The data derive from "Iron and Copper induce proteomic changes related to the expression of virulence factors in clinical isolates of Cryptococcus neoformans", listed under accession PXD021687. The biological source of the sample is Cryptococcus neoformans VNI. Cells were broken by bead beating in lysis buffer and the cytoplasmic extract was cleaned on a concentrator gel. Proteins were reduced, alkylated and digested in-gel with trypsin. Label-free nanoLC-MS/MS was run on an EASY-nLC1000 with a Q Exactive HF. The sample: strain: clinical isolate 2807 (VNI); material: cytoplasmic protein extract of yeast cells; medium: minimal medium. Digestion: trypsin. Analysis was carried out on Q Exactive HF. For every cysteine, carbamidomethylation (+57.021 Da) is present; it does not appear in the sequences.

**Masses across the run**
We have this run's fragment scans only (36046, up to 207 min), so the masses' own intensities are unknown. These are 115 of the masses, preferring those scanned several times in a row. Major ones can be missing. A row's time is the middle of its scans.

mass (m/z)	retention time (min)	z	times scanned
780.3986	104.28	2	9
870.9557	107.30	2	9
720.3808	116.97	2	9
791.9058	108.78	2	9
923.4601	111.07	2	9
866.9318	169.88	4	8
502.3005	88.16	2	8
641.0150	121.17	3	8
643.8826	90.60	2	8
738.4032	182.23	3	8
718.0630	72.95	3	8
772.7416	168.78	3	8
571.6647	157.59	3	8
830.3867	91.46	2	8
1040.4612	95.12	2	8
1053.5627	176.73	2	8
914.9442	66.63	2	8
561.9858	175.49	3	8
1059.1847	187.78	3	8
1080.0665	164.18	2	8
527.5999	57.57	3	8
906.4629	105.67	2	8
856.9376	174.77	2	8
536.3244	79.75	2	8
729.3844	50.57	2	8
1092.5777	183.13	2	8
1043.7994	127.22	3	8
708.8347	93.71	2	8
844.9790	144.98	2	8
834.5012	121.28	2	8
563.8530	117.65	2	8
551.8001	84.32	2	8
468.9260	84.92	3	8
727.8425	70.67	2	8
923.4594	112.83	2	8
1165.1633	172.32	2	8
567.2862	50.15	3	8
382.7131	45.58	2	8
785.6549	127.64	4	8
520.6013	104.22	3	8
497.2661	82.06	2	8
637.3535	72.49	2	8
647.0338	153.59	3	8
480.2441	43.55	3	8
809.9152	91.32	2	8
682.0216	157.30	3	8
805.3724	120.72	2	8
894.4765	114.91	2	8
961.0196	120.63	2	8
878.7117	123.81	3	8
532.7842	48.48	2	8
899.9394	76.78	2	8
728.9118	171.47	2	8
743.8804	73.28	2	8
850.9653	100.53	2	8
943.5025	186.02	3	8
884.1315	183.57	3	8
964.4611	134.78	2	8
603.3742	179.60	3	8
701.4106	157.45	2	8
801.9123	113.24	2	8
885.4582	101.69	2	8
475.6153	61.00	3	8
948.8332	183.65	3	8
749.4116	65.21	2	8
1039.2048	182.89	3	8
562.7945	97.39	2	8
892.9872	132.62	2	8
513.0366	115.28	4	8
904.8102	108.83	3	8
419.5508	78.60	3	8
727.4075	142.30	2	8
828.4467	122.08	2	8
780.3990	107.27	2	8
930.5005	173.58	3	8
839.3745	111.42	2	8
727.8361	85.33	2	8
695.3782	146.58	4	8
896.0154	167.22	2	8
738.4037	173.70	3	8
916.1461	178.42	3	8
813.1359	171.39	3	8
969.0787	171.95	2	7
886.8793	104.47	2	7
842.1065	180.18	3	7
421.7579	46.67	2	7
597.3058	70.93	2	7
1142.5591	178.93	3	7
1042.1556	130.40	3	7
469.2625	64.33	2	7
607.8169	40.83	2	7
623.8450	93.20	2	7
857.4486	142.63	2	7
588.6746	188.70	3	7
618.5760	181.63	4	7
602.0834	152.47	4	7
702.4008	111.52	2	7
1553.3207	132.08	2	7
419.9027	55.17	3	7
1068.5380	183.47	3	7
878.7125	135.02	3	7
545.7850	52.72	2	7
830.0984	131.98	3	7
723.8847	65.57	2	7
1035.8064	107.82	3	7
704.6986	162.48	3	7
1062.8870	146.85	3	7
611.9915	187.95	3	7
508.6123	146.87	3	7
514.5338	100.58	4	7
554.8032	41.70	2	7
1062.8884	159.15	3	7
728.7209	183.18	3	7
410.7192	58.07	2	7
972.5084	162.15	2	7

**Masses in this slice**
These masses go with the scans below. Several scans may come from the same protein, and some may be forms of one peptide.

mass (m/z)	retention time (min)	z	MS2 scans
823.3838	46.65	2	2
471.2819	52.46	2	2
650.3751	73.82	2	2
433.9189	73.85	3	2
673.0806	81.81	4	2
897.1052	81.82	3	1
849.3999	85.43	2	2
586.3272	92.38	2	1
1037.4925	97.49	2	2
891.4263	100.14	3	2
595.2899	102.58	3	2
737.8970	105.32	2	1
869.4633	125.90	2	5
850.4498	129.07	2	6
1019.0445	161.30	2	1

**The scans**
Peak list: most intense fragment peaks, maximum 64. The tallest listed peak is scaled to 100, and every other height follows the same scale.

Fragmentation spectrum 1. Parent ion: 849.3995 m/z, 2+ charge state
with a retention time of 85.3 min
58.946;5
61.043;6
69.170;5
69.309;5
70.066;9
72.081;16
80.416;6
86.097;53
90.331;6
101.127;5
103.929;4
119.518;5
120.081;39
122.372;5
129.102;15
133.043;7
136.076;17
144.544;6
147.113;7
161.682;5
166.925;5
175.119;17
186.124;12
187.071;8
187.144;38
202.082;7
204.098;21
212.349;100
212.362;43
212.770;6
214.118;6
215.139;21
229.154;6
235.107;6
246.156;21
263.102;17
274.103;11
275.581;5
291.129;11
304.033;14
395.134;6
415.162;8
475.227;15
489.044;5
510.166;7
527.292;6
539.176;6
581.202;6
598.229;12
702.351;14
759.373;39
Peak labels:
86.10  immonium L/I
120.08  immonium F
175.12  y1
235.11  a2
246.16  y2
263.10  b2
475.23  y4
702.35  y7
759.37  y8
Assignment: FDSTGGFNLGGGINDAR
Assignment confidence: 90%
Alternative assignments: none

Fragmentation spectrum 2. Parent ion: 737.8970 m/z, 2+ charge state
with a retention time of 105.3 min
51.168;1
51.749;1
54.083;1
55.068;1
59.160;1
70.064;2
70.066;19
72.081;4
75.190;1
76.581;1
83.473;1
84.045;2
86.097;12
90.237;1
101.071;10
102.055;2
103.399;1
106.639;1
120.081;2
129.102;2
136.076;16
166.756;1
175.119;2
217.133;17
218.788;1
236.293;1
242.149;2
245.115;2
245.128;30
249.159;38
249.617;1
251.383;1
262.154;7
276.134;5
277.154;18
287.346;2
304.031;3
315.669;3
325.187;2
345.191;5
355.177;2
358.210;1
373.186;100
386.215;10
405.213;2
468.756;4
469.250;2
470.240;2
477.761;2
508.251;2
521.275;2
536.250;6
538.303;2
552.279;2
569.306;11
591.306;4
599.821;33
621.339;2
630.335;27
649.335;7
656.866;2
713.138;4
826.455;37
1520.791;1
Peak labels:
70.07  immonium P
72.08  immonium V
84.05  immonium Q-NH3
86.10  immonium L/I
101.07  immonium Q
120.08  immonium F
136.08  immonium Y
175.12  y1
217.13  internal-PF-CO
245.13  internal-PF
249.16  a2
276.13  internal-FQ
277.15  b2
325.19  internal-QPV
358.21  internal-LPF
373.19  internal-PFQ
386.22  y3
469.25  y8-NH3^2
470.24  internal-PFQP
477.76  y8^2
521.28  b4
538.30  internal-PVPFP
569.31  internal-PFQPV
591.31  y10-NH3^2
599.82  y10^2
621.34  a5
630.34  y5
649.34  b5
826.46  y7
Assignment: YLPFQPVPFPNR
Assignment confidence: 99%
Alternative assignments: none

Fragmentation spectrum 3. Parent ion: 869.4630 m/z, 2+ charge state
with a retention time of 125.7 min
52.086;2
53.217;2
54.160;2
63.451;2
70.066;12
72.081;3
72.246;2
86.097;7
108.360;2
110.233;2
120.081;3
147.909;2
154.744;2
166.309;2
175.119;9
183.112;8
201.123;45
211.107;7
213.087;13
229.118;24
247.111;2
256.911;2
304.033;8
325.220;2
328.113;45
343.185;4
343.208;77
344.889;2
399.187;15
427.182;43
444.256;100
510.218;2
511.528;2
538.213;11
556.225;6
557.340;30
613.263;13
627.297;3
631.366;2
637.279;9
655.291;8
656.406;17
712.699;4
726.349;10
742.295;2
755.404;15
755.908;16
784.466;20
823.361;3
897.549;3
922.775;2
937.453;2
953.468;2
Peak labels:
70.07  immonium P
72.08  immonium V
86.10  immonium L/I
175.12  y1
201.12  a2
211.11  b2-H2O
213.09  internal-PD
229.12  b2
328.11  internal-PDD
343.21  y3
427.18  internal-VPDD
444.26  y4
538.21  b5-H2O
556.23  b5
557.34  y5
613.26  internal-PDDVW
627.30  a6
637.28  b6-H2O
655.29  b6
656.41  y6
726.35  internal-PDDVWI
755.40  y13^2
755.91  y13^2 isotope
784.47  y7
823.36  b7-H2O
897.55  y8
Assignment: EVPDDVWIQVLTPAR
Assignment confidence: 99%
Alternative assignments: none

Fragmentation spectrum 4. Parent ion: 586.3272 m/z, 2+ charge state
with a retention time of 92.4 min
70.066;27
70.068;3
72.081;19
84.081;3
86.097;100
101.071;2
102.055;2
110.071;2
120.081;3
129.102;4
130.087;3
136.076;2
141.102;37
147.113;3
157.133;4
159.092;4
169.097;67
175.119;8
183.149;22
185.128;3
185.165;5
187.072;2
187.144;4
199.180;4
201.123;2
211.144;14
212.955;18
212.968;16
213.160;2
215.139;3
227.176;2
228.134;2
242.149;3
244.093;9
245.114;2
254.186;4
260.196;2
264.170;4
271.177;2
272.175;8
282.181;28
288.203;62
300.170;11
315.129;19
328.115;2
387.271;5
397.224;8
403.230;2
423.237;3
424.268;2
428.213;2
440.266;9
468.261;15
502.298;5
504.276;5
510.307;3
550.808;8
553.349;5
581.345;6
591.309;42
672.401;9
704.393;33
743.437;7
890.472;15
Peak labels:
70.07  immonium P
86.10  immonium L/I
141.10  a2
159.09  immonium W
169.10  b2
175.12  y1
183.15  internal-PI-CO
201.12  internal-LS
211.14  internal-PI
254.19  a3
264.17  b3-H2O
271.18  y2-NH3
272.18  internal-IW-CO
282.18  b3
288.20  y2
300.17  internal-IW
397.22  internal-PIW
403.23  y3
440.27  a4
468.26  b4
504.28  y4
510.31  internal-PIWL
550.81  y9^2
553.35  a5
581.35  b5
591.31  y5
704.39  y6
890.47  y7
Assignment: APIWLSTDLR
Assignment confidence: 99%
Alternative assignments: none

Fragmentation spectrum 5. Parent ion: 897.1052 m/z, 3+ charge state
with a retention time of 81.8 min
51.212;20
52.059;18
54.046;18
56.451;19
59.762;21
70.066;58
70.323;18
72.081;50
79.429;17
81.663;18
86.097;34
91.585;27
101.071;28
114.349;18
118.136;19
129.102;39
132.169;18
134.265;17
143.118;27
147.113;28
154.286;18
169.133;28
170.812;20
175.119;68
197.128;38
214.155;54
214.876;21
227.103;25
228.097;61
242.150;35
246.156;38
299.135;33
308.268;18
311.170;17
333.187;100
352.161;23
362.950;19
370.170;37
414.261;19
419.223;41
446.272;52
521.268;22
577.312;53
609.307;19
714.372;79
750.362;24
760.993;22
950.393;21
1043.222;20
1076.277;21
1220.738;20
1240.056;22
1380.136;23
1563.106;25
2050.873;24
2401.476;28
Peak labels:
70.07  immonium P
72.08  immonium V
86.10  immonium L/I
101.07  a1
175.12  y1
214.16  a2
242.15  b2
246.16  y2
311.17  internal-NVP
333.19  y3
446.27  y4
521.27  y9^2
577.31  y5
714.37  y6
Assignment: QLAESHNVPMPVMDVAQQHMLSAR
Assignment confidence: 90%
Alternative assignments: none

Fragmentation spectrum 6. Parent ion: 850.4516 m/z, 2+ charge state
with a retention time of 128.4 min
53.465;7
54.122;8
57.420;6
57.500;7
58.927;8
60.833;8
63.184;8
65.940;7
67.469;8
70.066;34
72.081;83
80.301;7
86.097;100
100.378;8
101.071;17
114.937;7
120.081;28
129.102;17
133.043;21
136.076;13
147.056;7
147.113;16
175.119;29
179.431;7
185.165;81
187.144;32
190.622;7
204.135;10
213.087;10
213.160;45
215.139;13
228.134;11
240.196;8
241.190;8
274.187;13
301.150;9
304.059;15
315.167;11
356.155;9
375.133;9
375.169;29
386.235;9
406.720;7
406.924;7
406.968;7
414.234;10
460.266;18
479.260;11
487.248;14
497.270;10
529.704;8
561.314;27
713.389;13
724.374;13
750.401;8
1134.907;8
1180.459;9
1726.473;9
Peak labels: nothing assigned
Assignment: none found

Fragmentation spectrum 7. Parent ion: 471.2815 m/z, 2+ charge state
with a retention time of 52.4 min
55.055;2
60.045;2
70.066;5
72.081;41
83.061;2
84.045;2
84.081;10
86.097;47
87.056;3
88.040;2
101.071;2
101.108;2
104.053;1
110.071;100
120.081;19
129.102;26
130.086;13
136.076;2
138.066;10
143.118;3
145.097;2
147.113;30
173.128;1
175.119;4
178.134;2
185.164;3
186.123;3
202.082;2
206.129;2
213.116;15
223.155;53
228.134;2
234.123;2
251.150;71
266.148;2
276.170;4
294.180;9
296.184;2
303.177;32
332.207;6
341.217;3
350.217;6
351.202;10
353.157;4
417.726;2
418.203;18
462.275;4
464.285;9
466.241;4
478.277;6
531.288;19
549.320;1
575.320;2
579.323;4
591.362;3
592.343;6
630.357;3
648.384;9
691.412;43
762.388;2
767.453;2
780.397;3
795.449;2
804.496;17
Peak labels:
72.08  immonium V
84.05  immonium Q-NH3
84.08  immonium K-NH3
86.10  immonium L/I
101.07  immonium Q
101.11  immonium K
110.07  immonium H
120.08  immonium F
129.10  y1-H2O
130.09  y1-NH3
147.11  y1
223.16  a2
228.13  internal-VQ
251.15  b2
276.17  y2-H2O
294.18  y2
296.18  b5^2
332.21  b3-H2O
341.22  internal-LVQ
350.22  b3
351.20  y3
462.28  precursor-H2O^2
464.29  y4
478.28  b4
575.32  y5-NH3
591.36  b5
592.34  y5
648.38  b6
691.41  y6
767.45  a7
795.45  b7
804.50  y7
Assignment: HLVQLGFK
Assignment confidence: 99%
Alternative assignments: none
Likely interfering peptide: SQHILSNVIDQR [z=3] - y1 175.12, y2 303.18, b3 353.16, y3 418.20, b4 466.24, y4 531.29, b5 579.32, y5 630.36, b7 780.40

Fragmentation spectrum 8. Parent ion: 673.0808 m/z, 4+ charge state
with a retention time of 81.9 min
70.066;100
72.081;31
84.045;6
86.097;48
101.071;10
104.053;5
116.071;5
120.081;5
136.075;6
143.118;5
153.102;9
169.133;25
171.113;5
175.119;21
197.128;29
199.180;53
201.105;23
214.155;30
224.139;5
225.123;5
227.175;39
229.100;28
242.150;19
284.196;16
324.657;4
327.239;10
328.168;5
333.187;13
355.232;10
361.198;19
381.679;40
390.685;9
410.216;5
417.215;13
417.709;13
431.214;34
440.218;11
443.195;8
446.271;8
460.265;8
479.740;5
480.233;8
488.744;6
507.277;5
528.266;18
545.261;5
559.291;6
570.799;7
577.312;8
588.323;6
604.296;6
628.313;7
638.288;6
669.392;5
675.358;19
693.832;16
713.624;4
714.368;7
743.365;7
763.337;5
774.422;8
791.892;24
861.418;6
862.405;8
The same neutral mass as scan 5, in a different charge state and at about the same time. Recurring here: scan 5's b2, y1, y3, y4, y5 and y6.
Peak labels:
70.07  immonium P
72.08  immonium V
84.05  immonium E-H2O
86.10  immonium L/I
101.07  a1
104.05  immonium M
143.12  internal-VA-CO
169.13  internal-VP-CO
171.11  internal-VA
175.12  y1
197.13  internal-VP
201.11  internal-PM-CO
214.16  a2
224.14  b2-H2O
225.12  b2-NH3
229.10  internal-PM
242.15  b2
324.66  b6-H2O^2
328.17  internal-VPM
333.19  y3
381.68  b7-H2O^2
390.69  b7^2
431.21  b8-H2O^2
440.22  b8^2
443.20  internal-PVMD
446.27  y4
479.74  b9-H2O^2
480.23  b9-NH3^2
488.74  b9^2
528.27  y14^3
545.26  b10-H2O^2
570.80  y10^2
577.31  y5
604.30  y16^3
628.31  y11^2
693.83  y12^2
714.37  y6
743.37  y13^2
763.34  b7-NH3
791.89  y14^2
861.42  b8-H2O
862.41  b8-NH3
Assignment: QLAESHNVPMPVMDVAQQHMLSAR
Assignment confidence: 99%
Alternative assignments: none
Likely interfering peptide: LLGASQVSQVWR [z=2] - b2 227.18, b3 284.20, b4 355.23, y2 361.20, y3 460.27, y4 588.32, b7 669.39, y5 675.36, y6 774.42

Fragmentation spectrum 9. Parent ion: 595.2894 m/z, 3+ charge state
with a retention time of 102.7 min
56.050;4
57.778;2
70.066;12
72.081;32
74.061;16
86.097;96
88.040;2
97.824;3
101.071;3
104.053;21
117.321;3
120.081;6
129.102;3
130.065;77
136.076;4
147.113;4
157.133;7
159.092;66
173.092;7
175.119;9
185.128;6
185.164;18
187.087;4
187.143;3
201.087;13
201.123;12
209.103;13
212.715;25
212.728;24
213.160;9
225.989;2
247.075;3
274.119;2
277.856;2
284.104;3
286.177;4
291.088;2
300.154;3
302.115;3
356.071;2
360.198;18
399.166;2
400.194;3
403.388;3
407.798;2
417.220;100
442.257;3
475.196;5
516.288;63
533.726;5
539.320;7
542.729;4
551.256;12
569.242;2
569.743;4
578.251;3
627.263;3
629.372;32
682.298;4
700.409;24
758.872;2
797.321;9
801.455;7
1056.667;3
Peak labels:
72.08  immonium V
74.06  immonium T
86.10  immonium L/I
88.04  immonium D
101.07  immonium Q
104.05  immonium M
157.13  internal-AL-CO
159.09  immonium W
173.09  internal-TA
175.12  y1
185.13  internal-AL
185.16  internal-LV-CO
209.10  b2
213.16  internal-LV
247.08  internal-MD
274.12  internal-DW-CO
286.18  internal-TAL
302.12  internal-DW
360.20  y3
399.17  b8^2
400.19  y4-NH3
417.22  y4
516.29  y5
533.73  b10-H2O^2
542.73  b10^2
551.26  b6
569.24  b11-H2O^2
578.25  b11^2
629.37  y6
682.30  b7
700.41  y7
797.32  b8
801.46  y8
Assignment: AHGGDIMDWTALVGGQR
Assignment confidence: 99%
Alternative assignments: none

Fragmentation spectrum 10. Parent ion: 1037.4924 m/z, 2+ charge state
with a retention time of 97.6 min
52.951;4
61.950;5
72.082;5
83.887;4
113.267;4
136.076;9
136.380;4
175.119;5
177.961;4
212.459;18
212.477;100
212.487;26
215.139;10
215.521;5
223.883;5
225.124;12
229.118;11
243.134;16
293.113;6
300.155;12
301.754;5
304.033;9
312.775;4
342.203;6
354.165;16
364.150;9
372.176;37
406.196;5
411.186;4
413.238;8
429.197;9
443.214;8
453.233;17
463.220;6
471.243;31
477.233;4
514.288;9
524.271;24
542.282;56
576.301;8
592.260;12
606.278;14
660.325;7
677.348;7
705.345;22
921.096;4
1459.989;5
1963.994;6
Peak labels:
72.08  immonium V
136.08  immonium Y
175.12  y1
215.14  a2
225.12  b2-H2O
229.12  internal-EV
243.13  b2
300.16  internal-EVA
342.20  internal-IEV
354.17  b3-H2O
372.18  b3
413.24  internal-IEVA
453.23  b4-H2O
463.22  internal-EVAY
471.24  b4
514.29  a5
524.27  b5-H2O
542.28  b5
677.35  a6
705.35  b6
Assignment: EIEVAYPAASETDYNFVR
Assignment confidence: 90%
Alternative assignments: none

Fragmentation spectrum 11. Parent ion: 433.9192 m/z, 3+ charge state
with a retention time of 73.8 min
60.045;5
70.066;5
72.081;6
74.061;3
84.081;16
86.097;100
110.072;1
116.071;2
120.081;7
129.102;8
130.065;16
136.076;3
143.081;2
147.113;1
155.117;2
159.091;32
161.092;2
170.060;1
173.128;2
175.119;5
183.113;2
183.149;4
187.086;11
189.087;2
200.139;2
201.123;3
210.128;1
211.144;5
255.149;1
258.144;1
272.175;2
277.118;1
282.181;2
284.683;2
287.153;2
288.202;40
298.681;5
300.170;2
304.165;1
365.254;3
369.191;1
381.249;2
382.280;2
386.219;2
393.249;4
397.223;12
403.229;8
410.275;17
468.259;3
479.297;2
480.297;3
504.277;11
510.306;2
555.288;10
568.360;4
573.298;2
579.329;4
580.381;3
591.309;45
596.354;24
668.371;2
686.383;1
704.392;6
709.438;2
Compared with scan 4, this peptide measures about 128.10 Da heavier. Recurring here: scan 4's y1, y2, y3, y4, y5 and y6. Moved by the same mass: that scan's b3 to 410.28 (b4 here), b4 to 596.35 (b5 here), b5 to 709.44 (b6 here).
Peak labels:
60.05  immonium S
70.07  immonium P
74.06  immonium T
84.08  immonium K-NH3
86.10  immonium L/I
159.09  immonium W
161.09  internal-ST-CO
173.13  internal-LS-CO
175.12  y1
183.11  b2-NH3
183.15  internal-PI-CO
189.09  internal-ST
200.14  b2
201.12  internal-LS
211.14  internal-PI
272.18  internal-IW-CO
282.18  internal-API
287.15  y5-H2O^2
288.20  y2
298.68  b5^2
300.17  internal-IW
382.28  a4
393.25  b4-NH3
397.22  internal-PIW
403.23  y3
410.28  b4
468.26  internal-APIW
504.28  y4
510.31  internal-PIWL
568.36  a5
573.30  y5-H2O
579.33  b5-NH3
591.31  y5
596.35  b5
686.38  y6-H2O
704.39  y6
709.44  b6
Assignment: KAPIWLSTDLR
Assignment confidence: 99%
Alternative assignments: none

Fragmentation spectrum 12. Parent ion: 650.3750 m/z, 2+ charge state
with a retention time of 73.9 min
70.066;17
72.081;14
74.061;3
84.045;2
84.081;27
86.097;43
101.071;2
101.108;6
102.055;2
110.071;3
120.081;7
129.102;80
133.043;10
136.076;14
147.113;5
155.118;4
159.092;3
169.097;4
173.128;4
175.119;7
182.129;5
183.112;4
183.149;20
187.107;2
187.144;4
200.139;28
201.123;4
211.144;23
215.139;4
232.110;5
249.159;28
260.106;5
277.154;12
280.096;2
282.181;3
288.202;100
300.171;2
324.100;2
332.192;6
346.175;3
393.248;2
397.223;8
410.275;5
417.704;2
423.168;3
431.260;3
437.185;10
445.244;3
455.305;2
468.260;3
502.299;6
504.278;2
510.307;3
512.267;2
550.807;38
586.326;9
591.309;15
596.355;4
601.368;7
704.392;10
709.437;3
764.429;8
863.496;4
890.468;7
Same neutral mass as scan 11, in a different charge state and at about the same time. The peaks in common include scan 11's b4, b5, b6, y1, y2, y4, y5 and y6.
Peak labels:
70.07  immonium P
74.06  immonium T
84.08  immonium K-NH3
86.10  immonium L/I
101.11  a1
159.09  immonium W
169.10  internal-AP
173.13  internal-LS-CO
175.12  y1
182.13  b2-H2O
183.11  b2-NH3
183.15  internal-PI-CO
200.14  b2
201.12  internal-LS
211.14  internal-PI
282.18  internal-API
288.20  y2
300.17  internal-IW
393.25  b4-NH3
397.22  internal-PIW
410.28  b4
468.26  internal-APIW
504.28  y4
510.31  internal-PIWL
550.81  y9^2
586.33  y10^2
591.31  y5
596.36  b5
704.39  y6
709.44  b6
890.47  y7
Assignment: KAPIWLSTDLR
Assignment confidence: 99%
Alternative assignments: none
Likely interfering peptide: LYCVYVAVGQK [z=2] - y1 147.11, b2 277.15, y3 332.19, y4 431.26, b3 437.19, y5 502.30, y6 601.37, y7 764.43, y8 863.50

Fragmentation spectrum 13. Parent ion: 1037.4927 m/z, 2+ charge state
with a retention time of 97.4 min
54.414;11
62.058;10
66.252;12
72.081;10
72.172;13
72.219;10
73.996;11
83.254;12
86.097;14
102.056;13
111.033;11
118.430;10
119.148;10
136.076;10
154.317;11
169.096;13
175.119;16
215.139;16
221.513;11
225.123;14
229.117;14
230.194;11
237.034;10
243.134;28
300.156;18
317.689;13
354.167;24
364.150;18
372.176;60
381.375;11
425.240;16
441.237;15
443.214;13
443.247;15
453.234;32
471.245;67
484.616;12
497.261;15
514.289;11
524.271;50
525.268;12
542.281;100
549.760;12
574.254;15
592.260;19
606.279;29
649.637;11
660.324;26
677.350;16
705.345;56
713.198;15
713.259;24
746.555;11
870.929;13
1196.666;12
The same precursor as scan 10 and at about the same time. Recurring here: scan 10's b2, b3, b4, b5, b6 and y1.
Peak labels:
72.08  immonium V
86.10  immonium L/I
102.06  a1
136.08  immonium Y
169.10  internal-PA
175.12  y1
215.14  a2
225.12  b2-H2O
229.12  internal-EV
243.13  b2
300.16  internal-EVA
354.17  b3-H2O
372.18  b3
443.25  a4
453.23  b4-H2O
471.25  b4
514.29  a5
524.27  b5-H2O
542.28  b5
677.35  a6
705.35  b6
Assignment: EIEVAYPAASETDYNFVR
Assignment confidence: 90%
Alternative assignments: none

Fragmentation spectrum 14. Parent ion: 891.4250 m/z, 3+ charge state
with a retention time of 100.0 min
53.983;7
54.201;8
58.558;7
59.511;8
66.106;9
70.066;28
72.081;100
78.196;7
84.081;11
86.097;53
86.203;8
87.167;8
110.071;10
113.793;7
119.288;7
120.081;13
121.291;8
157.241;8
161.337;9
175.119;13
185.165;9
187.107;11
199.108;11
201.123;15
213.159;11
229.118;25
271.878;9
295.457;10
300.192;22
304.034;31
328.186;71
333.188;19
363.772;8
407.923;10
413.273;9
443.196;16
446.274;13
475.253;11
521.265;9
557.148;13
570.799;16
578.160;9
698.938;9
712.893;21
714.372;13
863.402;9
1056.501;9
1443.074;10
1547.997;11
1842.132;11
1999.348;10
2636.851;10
Relative to scan 5, this peptide measures about 17.04 Da lighter. Recurring here: that scan's y1, y3, y4, y6 and y9^2.
Peak labels:
70.07  immonium P
72.08  immonium V
86.10  immonium L/I
110.07  immonium H
175.12  y1
333.19  y3
443.20  internal-PVMD
446.27  y4
521.27  y9^2
570.80  y10^2
714.37  y6
Assignment: (-17.03)-QLAESHNVPMPVMDVAQQHMLSAR
Assignment confidence: 90%
Alternative assignments: none

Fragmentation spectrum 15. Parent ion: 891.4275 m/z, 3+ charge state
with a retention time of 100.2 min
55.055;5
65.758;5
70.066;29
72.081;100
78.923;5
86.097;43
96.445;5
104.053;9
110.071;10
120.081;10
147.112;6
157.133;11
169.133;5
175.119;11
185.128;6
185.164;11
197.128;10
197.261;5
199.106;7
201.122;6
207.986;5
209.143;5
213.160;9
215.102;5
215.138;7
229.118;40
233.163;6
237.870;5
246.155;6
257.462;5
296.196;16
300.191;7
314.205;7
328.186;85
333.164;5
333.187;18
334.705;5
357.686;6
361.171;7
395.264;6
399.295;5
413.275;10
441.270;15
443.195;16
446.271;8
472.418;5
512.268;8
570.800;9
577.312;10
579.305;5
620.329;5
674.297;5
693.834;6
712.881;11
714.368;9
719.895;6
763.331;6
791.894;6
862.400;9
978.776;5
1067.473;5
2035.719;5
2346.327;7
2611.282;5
The same precursor as scan 14 and at about the same time. The peaks in common include scan 14's y1, y3, y4, y6 and y10^2.
Peak labels:
70.07  immonium P
72.08  immonium V
86.10  immonium L/I
104.05  immonium M
110.07  immonium H
157.13  internal-LA-CO
175.12  y1
185.13  internal-LA
197.13  a2
201.12  internal-LS
215.10  internal-DV
246.16  y2
333.19  y3
357.69  y6^2
443.20  internal-PVMD
446.27  y4
570.80  y10^2
577.31  y5
693.83  y12^2
714.37  y6
763.33  b7
791.89  y14^2
862.40  b8
Assignment: (-17.03)-QLAESHNVPMPVMDVAQQHMLSAR
Assignment confidence: 90%
Alternative assignments: none

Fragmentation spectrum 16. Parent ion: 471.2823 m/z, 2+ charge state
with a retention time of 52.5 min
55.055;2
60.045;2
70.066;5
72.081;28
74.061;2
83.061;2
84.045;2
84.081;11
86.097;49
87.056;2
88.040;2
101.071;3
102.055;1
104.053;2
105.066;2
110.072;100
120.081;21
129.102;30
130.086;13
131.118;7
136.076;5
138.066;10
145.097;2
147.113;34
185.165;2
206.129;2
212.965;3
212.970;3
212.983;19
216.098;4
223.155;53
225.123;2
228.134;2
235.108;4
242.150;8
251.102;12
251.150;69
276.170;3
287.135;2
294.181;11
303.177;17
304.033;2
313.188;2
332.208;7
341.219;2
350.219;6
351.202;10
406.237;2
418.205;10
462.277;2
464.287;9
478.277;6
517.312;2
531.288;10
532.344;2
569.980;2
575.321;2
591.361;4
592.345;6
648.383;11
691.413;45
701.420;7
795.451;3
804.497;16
The same precursor as scan 7 and at about the same time. Shared peaks include scan 7's b7, y1, y2, y3, y4, y5, y6 and y7.
Peak labels:
72.08  immonium V
84.05  immonium Q-NH3
84.08  immonium K-NH3
86.10  immonium L/I
101.07  immonium Q
110.07  immonium H
120.08  immonium F
129.10  y1-H2O
130.09  y1-NH3
147.11  y1
223.16  a2
228.13  internal-VQ
242.15  internal-QL
251.15  b2
276.17  y2-H2O
294.18  y2
332.21  b3-H2O
341.22  internal-LVQ
350.22  b3
351.20  y3
462.28  precursor-H2O^2
464.29  y4
478.28  b4
575.32  y5-NH3
591.36  b5
592.35  y5
648.38  b6
691.41  y6
795.45  b7
804.50  y7
Assignment: HLVQLGFK
Assignment confidence: 99%
Alternative assignments: none

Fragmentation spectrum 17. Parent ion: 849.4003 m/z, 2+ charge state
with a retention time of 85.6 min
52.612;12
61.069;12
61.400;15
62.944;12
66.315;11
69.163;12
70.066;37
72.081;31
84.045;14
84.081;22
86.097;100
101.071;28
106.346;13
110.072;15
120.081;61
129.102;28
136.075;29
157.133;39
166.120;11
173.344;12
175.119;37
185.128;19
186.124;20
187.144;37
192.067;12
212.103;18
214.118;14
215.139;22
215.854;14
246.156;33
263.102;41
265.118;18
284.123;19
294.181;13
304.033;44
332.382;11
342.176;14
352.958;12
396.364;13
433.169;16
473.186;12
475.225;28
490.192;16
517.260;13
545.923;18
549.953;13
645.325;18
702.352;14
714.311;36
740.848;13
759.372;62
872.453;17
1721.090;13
The same precursor as scan 1 and at about the same time. Recurring here: that scan's b2, y1, y2, y4, y7 and y8.
Peak labels:
86.10  immonium L/I
120.08  immonium F
175.12  y1
246.16  y2
263.10  b2
342.18  internal-NLGG
433.17  b4-H2O
475.23  y4
490.19  b5-H2O
645.33  y6
702.35  y7
759.37  y8
872.45  y9
Assignment: FDSTGGFNLGGGINDAR
Assignment confidence: 99%
Alternative assignments: none

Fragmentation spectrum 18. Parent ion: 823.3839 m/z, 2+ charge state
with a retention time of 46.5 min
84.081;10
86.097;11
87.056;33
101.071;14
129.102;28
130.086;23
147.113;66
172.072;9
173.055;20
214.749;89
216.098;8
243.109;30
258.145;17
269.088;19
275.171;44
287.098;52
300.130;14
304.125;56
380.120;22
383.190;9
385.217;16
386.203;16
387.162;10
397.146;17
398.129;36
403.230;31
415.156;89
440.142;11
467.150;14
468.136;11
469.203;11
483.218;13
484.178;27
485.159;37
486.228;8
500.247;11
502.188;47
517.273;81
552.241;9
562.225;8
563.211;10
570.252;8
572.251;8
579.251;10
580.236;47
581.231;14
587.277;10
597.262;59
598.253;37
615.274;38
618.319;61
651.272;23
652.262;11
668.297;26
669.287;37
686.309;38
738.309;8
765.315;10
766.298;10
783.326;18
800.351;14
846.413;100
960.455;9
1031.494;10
Peak labels:
84.08  immonium K-NH3
86.10  immonium L/I
87.06  immonium N
101.07  immonium Q
129.10  y1-H2O
130.09  y1-NH3
147.11  y1
172.07  internal-GN
173.06  b2
216.10  internal-QS
243.11  internal-NQ
258.15  y2-NH3
269.09  b3-H2O
275.17  y2
287.10  b3
300.13  internal-GNQ
385.22  y3-H2O
386.20  y3-NH3
387.16  a4
397.15  b4-H2O
398.13  b4-NH3
403.23  y3
415.16  b4
484.18  b5-H2O
485.16  b5-NH3
500.25  y4-NH3
502.19  b5
517.27  y4
572.25  internal-PMTNQ
587.28  a6
597.26  b6-H2O
615.27  b6
618.32  y5
668.30  b7-H2O
669.29  b7-NH3
686.31  b7
783.33  b8-NH3
800.35  b8
846.41  y7
960.46  y8
1031.49  y9
Assignment: DGNQSLANPMTNQQK
Assignment confidence: 99%
Alternative assignments: none

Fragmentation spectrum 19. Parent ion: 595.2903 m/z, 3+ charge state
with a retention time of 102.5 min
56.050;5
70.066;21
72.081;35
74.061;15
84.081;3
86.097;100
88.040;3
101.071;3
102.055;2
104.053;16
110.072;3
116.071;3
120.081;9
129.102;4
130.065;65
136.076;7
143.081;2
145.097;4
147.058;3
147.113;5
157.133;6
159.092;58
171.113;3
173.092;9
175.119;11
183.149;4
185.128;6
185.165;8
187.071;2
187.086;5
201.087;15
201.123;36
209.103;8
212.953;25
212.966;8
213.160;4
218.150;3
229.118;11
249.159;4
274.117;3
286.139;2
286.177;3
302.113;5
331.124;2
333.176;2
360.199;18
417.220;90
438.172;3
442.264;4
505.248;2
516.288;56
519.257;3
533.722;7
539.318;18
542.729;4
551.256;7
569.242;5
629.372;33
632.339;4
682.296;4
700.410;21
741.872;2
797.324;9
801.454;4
Same precursor as scan 9 and at about the same time. Recurring here: scan 9's b10^2, y1, y3, y4, y5, y6, y7 and y8.
Peak labels:
72.08  immonium V
74.06  immonium T
86.10  immonium L/I
88.04  immonium D
101.07  immonium Q
104.05  immonium M
110.07  immonium H
145.10  internal-TA-CO
157.13  internal-AL-CO
159.09  immonium W
173.09  internal-TA
175.12  y1
185.13  internal-AL
185.17  internal-LV-CO
201.12  internal-DI-CO
209.10  b2
213.16  internal-LV
229.12  internal-DI
274.12  internal-DW-CO
286.14  internal-GDI
286.18  internal-TAL
302.11  internal-DW
360.20  y3
417.22  y4
438.17  b5
516.29  y5
533.72  b10-H2O^2
542.73  b10^2
551.26  b6
569.24  b11-H2O^2
629.37  y6
682.30  b7
700.41  y7
797.32  b8
801.45  y8
Assignment: AHGGDIMDWTALVGGQR
Assignment confidence: 99%
Alternative assignments: none

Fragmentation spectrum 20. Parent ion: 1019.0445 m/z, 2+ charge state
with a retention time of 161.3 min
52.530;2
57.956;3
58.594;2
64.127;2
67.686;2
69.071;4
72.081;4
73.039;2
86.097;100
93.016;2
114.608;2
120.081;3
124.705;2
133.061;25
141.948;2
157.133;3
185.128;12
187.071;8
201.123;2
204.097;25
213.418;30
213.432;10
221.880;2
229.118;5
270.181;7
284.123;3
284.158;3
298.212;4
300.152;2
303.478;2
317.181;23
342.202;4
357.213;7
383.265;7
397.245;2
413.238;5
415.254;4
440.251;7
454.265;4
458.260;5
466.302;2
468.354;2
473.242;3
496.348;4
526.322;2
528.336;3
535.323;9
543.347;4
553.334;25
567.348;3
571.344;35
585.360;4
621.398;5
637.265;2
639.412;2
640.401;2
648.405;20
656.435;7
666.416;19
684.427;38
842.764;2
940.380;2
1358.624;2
Peak labels: nothing assigned
Assignment: no peptide assigned

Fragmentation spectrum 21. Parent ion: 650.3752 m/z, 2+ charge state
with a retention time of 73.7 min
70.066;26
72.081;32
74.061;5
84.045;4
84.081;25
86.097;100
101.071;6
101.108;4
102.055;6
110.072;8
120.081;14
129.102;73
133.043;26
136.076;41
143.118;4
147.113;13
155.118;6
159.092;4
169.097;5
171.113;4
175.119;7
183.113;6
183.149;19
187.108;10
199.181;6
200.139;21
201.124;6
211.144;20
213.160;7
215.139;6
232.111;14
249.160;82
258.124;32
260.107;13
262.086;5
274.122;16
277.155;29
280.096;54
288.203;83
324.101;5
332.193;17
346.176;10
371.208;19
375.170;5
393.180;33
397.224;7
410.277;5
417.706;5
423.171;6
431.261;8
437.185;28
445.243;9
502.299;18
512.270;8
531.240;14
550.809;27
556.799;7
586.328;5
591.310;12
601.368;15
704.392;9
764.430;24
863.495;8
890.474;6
The same neutral mass as scan 11, at another charge and at about the same time. The peaks in common include that scan's b2, b4, y1, y2, y5 and y6.
Peak labels:
70.07  immonium P
74.06  immonium T
84.08  immonium K-NH3
86.10  immonium L/I
101.11  a1
159.09  immonium W
175.12  y1
183.11  b2-NH3
200.14  b2
288.20  y2
397.22  internal-PIW
410.28  b4
550.81  y9^2
586.33  y10^2
591.31  y5
704.39  y6
890.47  y7
Assignment: KAPIWLSTDLR
Assignment confidence: 99%
Alternative assignments: none
Likely interfering peptide: LYCVYVAVGQK [z=2] - y1 147.11, b2 277.16, y3 332.19, y4 431.26, b3 437.19, y5 502.30, y6 601.37, y7 764.43, y8 863.50

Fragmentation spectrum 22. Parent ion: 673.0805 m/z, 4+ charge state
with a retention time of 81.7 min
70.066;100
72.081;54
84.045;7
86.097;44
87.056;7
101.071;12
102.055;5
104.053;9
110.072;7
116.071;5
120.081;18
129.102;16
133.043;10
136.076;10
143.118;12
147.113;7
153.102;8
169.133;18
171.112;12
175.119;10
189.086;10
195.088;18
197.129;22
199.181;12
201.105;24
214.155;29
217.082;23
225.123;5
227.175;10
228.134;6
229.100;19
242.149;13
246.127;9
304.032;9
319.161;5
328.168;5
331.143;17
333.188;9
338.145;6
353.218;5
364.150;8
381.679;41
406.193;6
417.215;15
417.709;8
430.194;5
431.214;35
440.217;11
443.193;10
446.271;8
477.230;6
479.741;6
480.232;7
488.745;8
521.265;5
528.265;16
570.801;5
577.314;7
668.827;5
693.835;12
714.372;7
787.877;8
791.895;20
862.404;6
Same neutral mass as scan 5, in a different charge state and at about the same time. Shared peaks include scan 5's b2, y1, y3, y4, y5, y6 and y9^2.
Peak labels:
70.07  immonium P
72.08  immonium V
84.05  immonium E-H2O
86.10  immonium L/I
87.06  immonium N
101.07  a1
102.06  immonium E
104.05  immonium M
110.07  immonium H
143.12  internal-VA-CO
169.13  internal-VP-CO
171.11  internal-VA
175.12  y1
189.09  internal-ES-CO
197.13  internal-VP
201.11  internal-PM-CO
214.16  a2
217.08  internal-ES
225.12  b2-NH3
229.10  internal-PM
242.15  b2
328.17  internal-VPM
333.19  y3
381.68  b7-H2O^2
431.21  b8-H2O^2
440.22  b8^2
443.19  internal-PVMD
446.27  y4
477.23  y8-NH3^2
479.74  b9-H2O^2
480.23  b9-NH3^2
488.75  b9^2
521.27  y9^2
528.27  y14^3
570.80  y10^2
577.31  y5
668.83  precursor-NH3^4
693.84  y12^2
714.37  y6
791.90  y14^2
862.40  b8-NH3
Assignment: QLAESHNVPMPVMDVAQQHMLSAR
Assignment confidence: 99%
Alternative assignments: none

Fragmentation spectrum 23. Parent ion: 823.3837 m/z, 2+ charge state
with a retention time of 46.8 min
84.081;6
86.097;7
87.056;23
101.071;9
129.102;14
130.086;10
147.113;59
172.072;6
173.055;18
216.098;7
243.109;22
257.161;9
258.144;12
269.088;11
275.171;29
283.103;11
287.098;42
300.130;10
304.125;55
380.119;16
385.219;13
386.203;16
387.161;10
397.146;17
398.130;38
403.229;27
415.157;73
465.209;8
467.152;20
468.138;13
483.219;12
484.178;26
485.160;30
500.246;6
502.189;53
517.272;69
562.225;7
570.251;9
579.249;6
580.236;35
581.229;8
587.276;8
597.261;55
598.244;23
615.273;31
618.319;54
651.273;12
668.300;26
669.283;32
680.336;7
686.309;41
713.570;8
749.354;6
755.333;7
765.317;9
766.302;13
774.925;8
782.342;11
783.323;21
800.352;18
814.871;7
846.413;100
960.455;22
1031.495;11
Same precursor as scan 18 and at about the same time. The peaks in common include that scan's y1, y2, y3, y4, y5, y7, y8 and y9.
Peak labels:
84.08  immonium K-NH3
86.10  immonium L/I
87.06  immonium N
101.07  immonium Q
129.10  y1-H2O
130.09  y1-NH3
147.11  y1
172.07  internal-GN
173.06  b2
216.10  internal-QS
243.11  internal-NQ
257.16  y2-H2O
258.14  y2-NH3
269.09  b3-H2O
275.17  y2
287.10  b3
300.13  internal-GNQ
385.22  y3-H2O
386.20  y3-NH3
387.16  a4
397.15  b4-H2O
398.13  b4-NH3
403.23  y3
415.16  b4
484.18  b5-H2O
485.16  b5-NH3
500.25  y4-NH3
502.19  b5
517.27  y4
587.28  a6
597.26  b6-H2O
598.24  b6-NH3
615.27  b6
618.32  y5
668.30  b7-H2O
669.28  b7-NH3
680.34  y12^2
686.31  b7
749.35  y6
782.34  b8-H2O
783.32  b8-NH3
800.35  b8
814.87  precursor-NH3^2
846.41  y7
960.46  y8
1031.50  y9
Assignment: DGNQSLANPMTNQQK
Assignment confidence: 99%
Alternative assignments: none

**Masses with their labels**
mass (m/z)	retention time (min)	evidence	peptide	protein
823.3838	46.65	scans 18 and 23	DGNQSLANPMTNQQK	2-isopropylmalate synthase (J9VZR6)
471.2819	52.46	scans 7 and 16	HLVQLGFK	2-isopropylmalate synthase (J9VZR6)
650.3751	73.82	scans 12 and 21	KAPIWLSTDLR	2-isopropylmalate synthase (J9VZR6)
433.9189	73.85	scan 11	KAPIWLSTDLR	2-isopropylmalate synthase (J9VZR6)
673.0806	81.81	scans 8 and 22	QLAESHNVPMPVMDVAQQHMLSAR	6-phosphogluconate dehydrogenase NADP-binding domain-containing protein (J9VTW1)
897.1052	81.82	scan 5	QLAESHNVPMPVMDVAQQHMLSAR	6-phosphogluconate dehydrogenase NADP-binding domain-containing protein (J9VTW1)
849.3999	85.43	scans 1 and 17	FDSTGGFNLGGGINDAR	6-phosphogluconate dehydrogenase NADP-binding domain-containing protein (J9VTW1)
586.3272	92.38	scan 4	APIWLSTDLR	2-isopropylmalate synthase (J9VZR6)
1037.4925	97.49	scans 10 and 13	EIEVAYPAASETDYNFVR	2-isopropylmalate synthase (J9VZR6)
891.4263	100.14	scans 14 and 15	(-17.03)-QLAESHNVPMPVMDVAQQHMLSAR	6-phosphogluconate dehydrogenase NADP-binding domain-containing protein (J9VTW1)
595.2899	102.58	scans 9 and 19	AHGGDIMDWTALVGGQR	6-phosphogluconate dehydrogenase NADP-binding domain-containing protein (J9VTW1)
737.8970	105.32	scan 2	YLPFQPVPFPNR	2-isopropylmalate synthase (J9VZR6)
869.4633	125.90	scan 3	EVPDDVWIQVLTPAR	2-isopropylmalate synthase (J9VZR6)
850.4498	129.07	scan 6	not assigned	-
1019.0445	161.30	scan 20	not assigned	-

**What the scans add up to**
- Scans 1, 5, 8, 9, 14, 15, 17, 19 and 22: 3 peptides of 6-phosphogluconate dehydrogenase NADP-binding domain-containing protein (CNAG_01492, J9VTW1). These scans cover residues 306-322 and 326-366 of its 385 residues.
- Scans 2, 3, 4, 7, 10, 11, 12, 13, 16, 18, 21 and 23: 7 peptides of 2-isopropylmalate synthase (CNAG_05496, J9VZR6). These scans cover residues 11-22, 31-56, 62-87 and 94-108 of its 639 residues.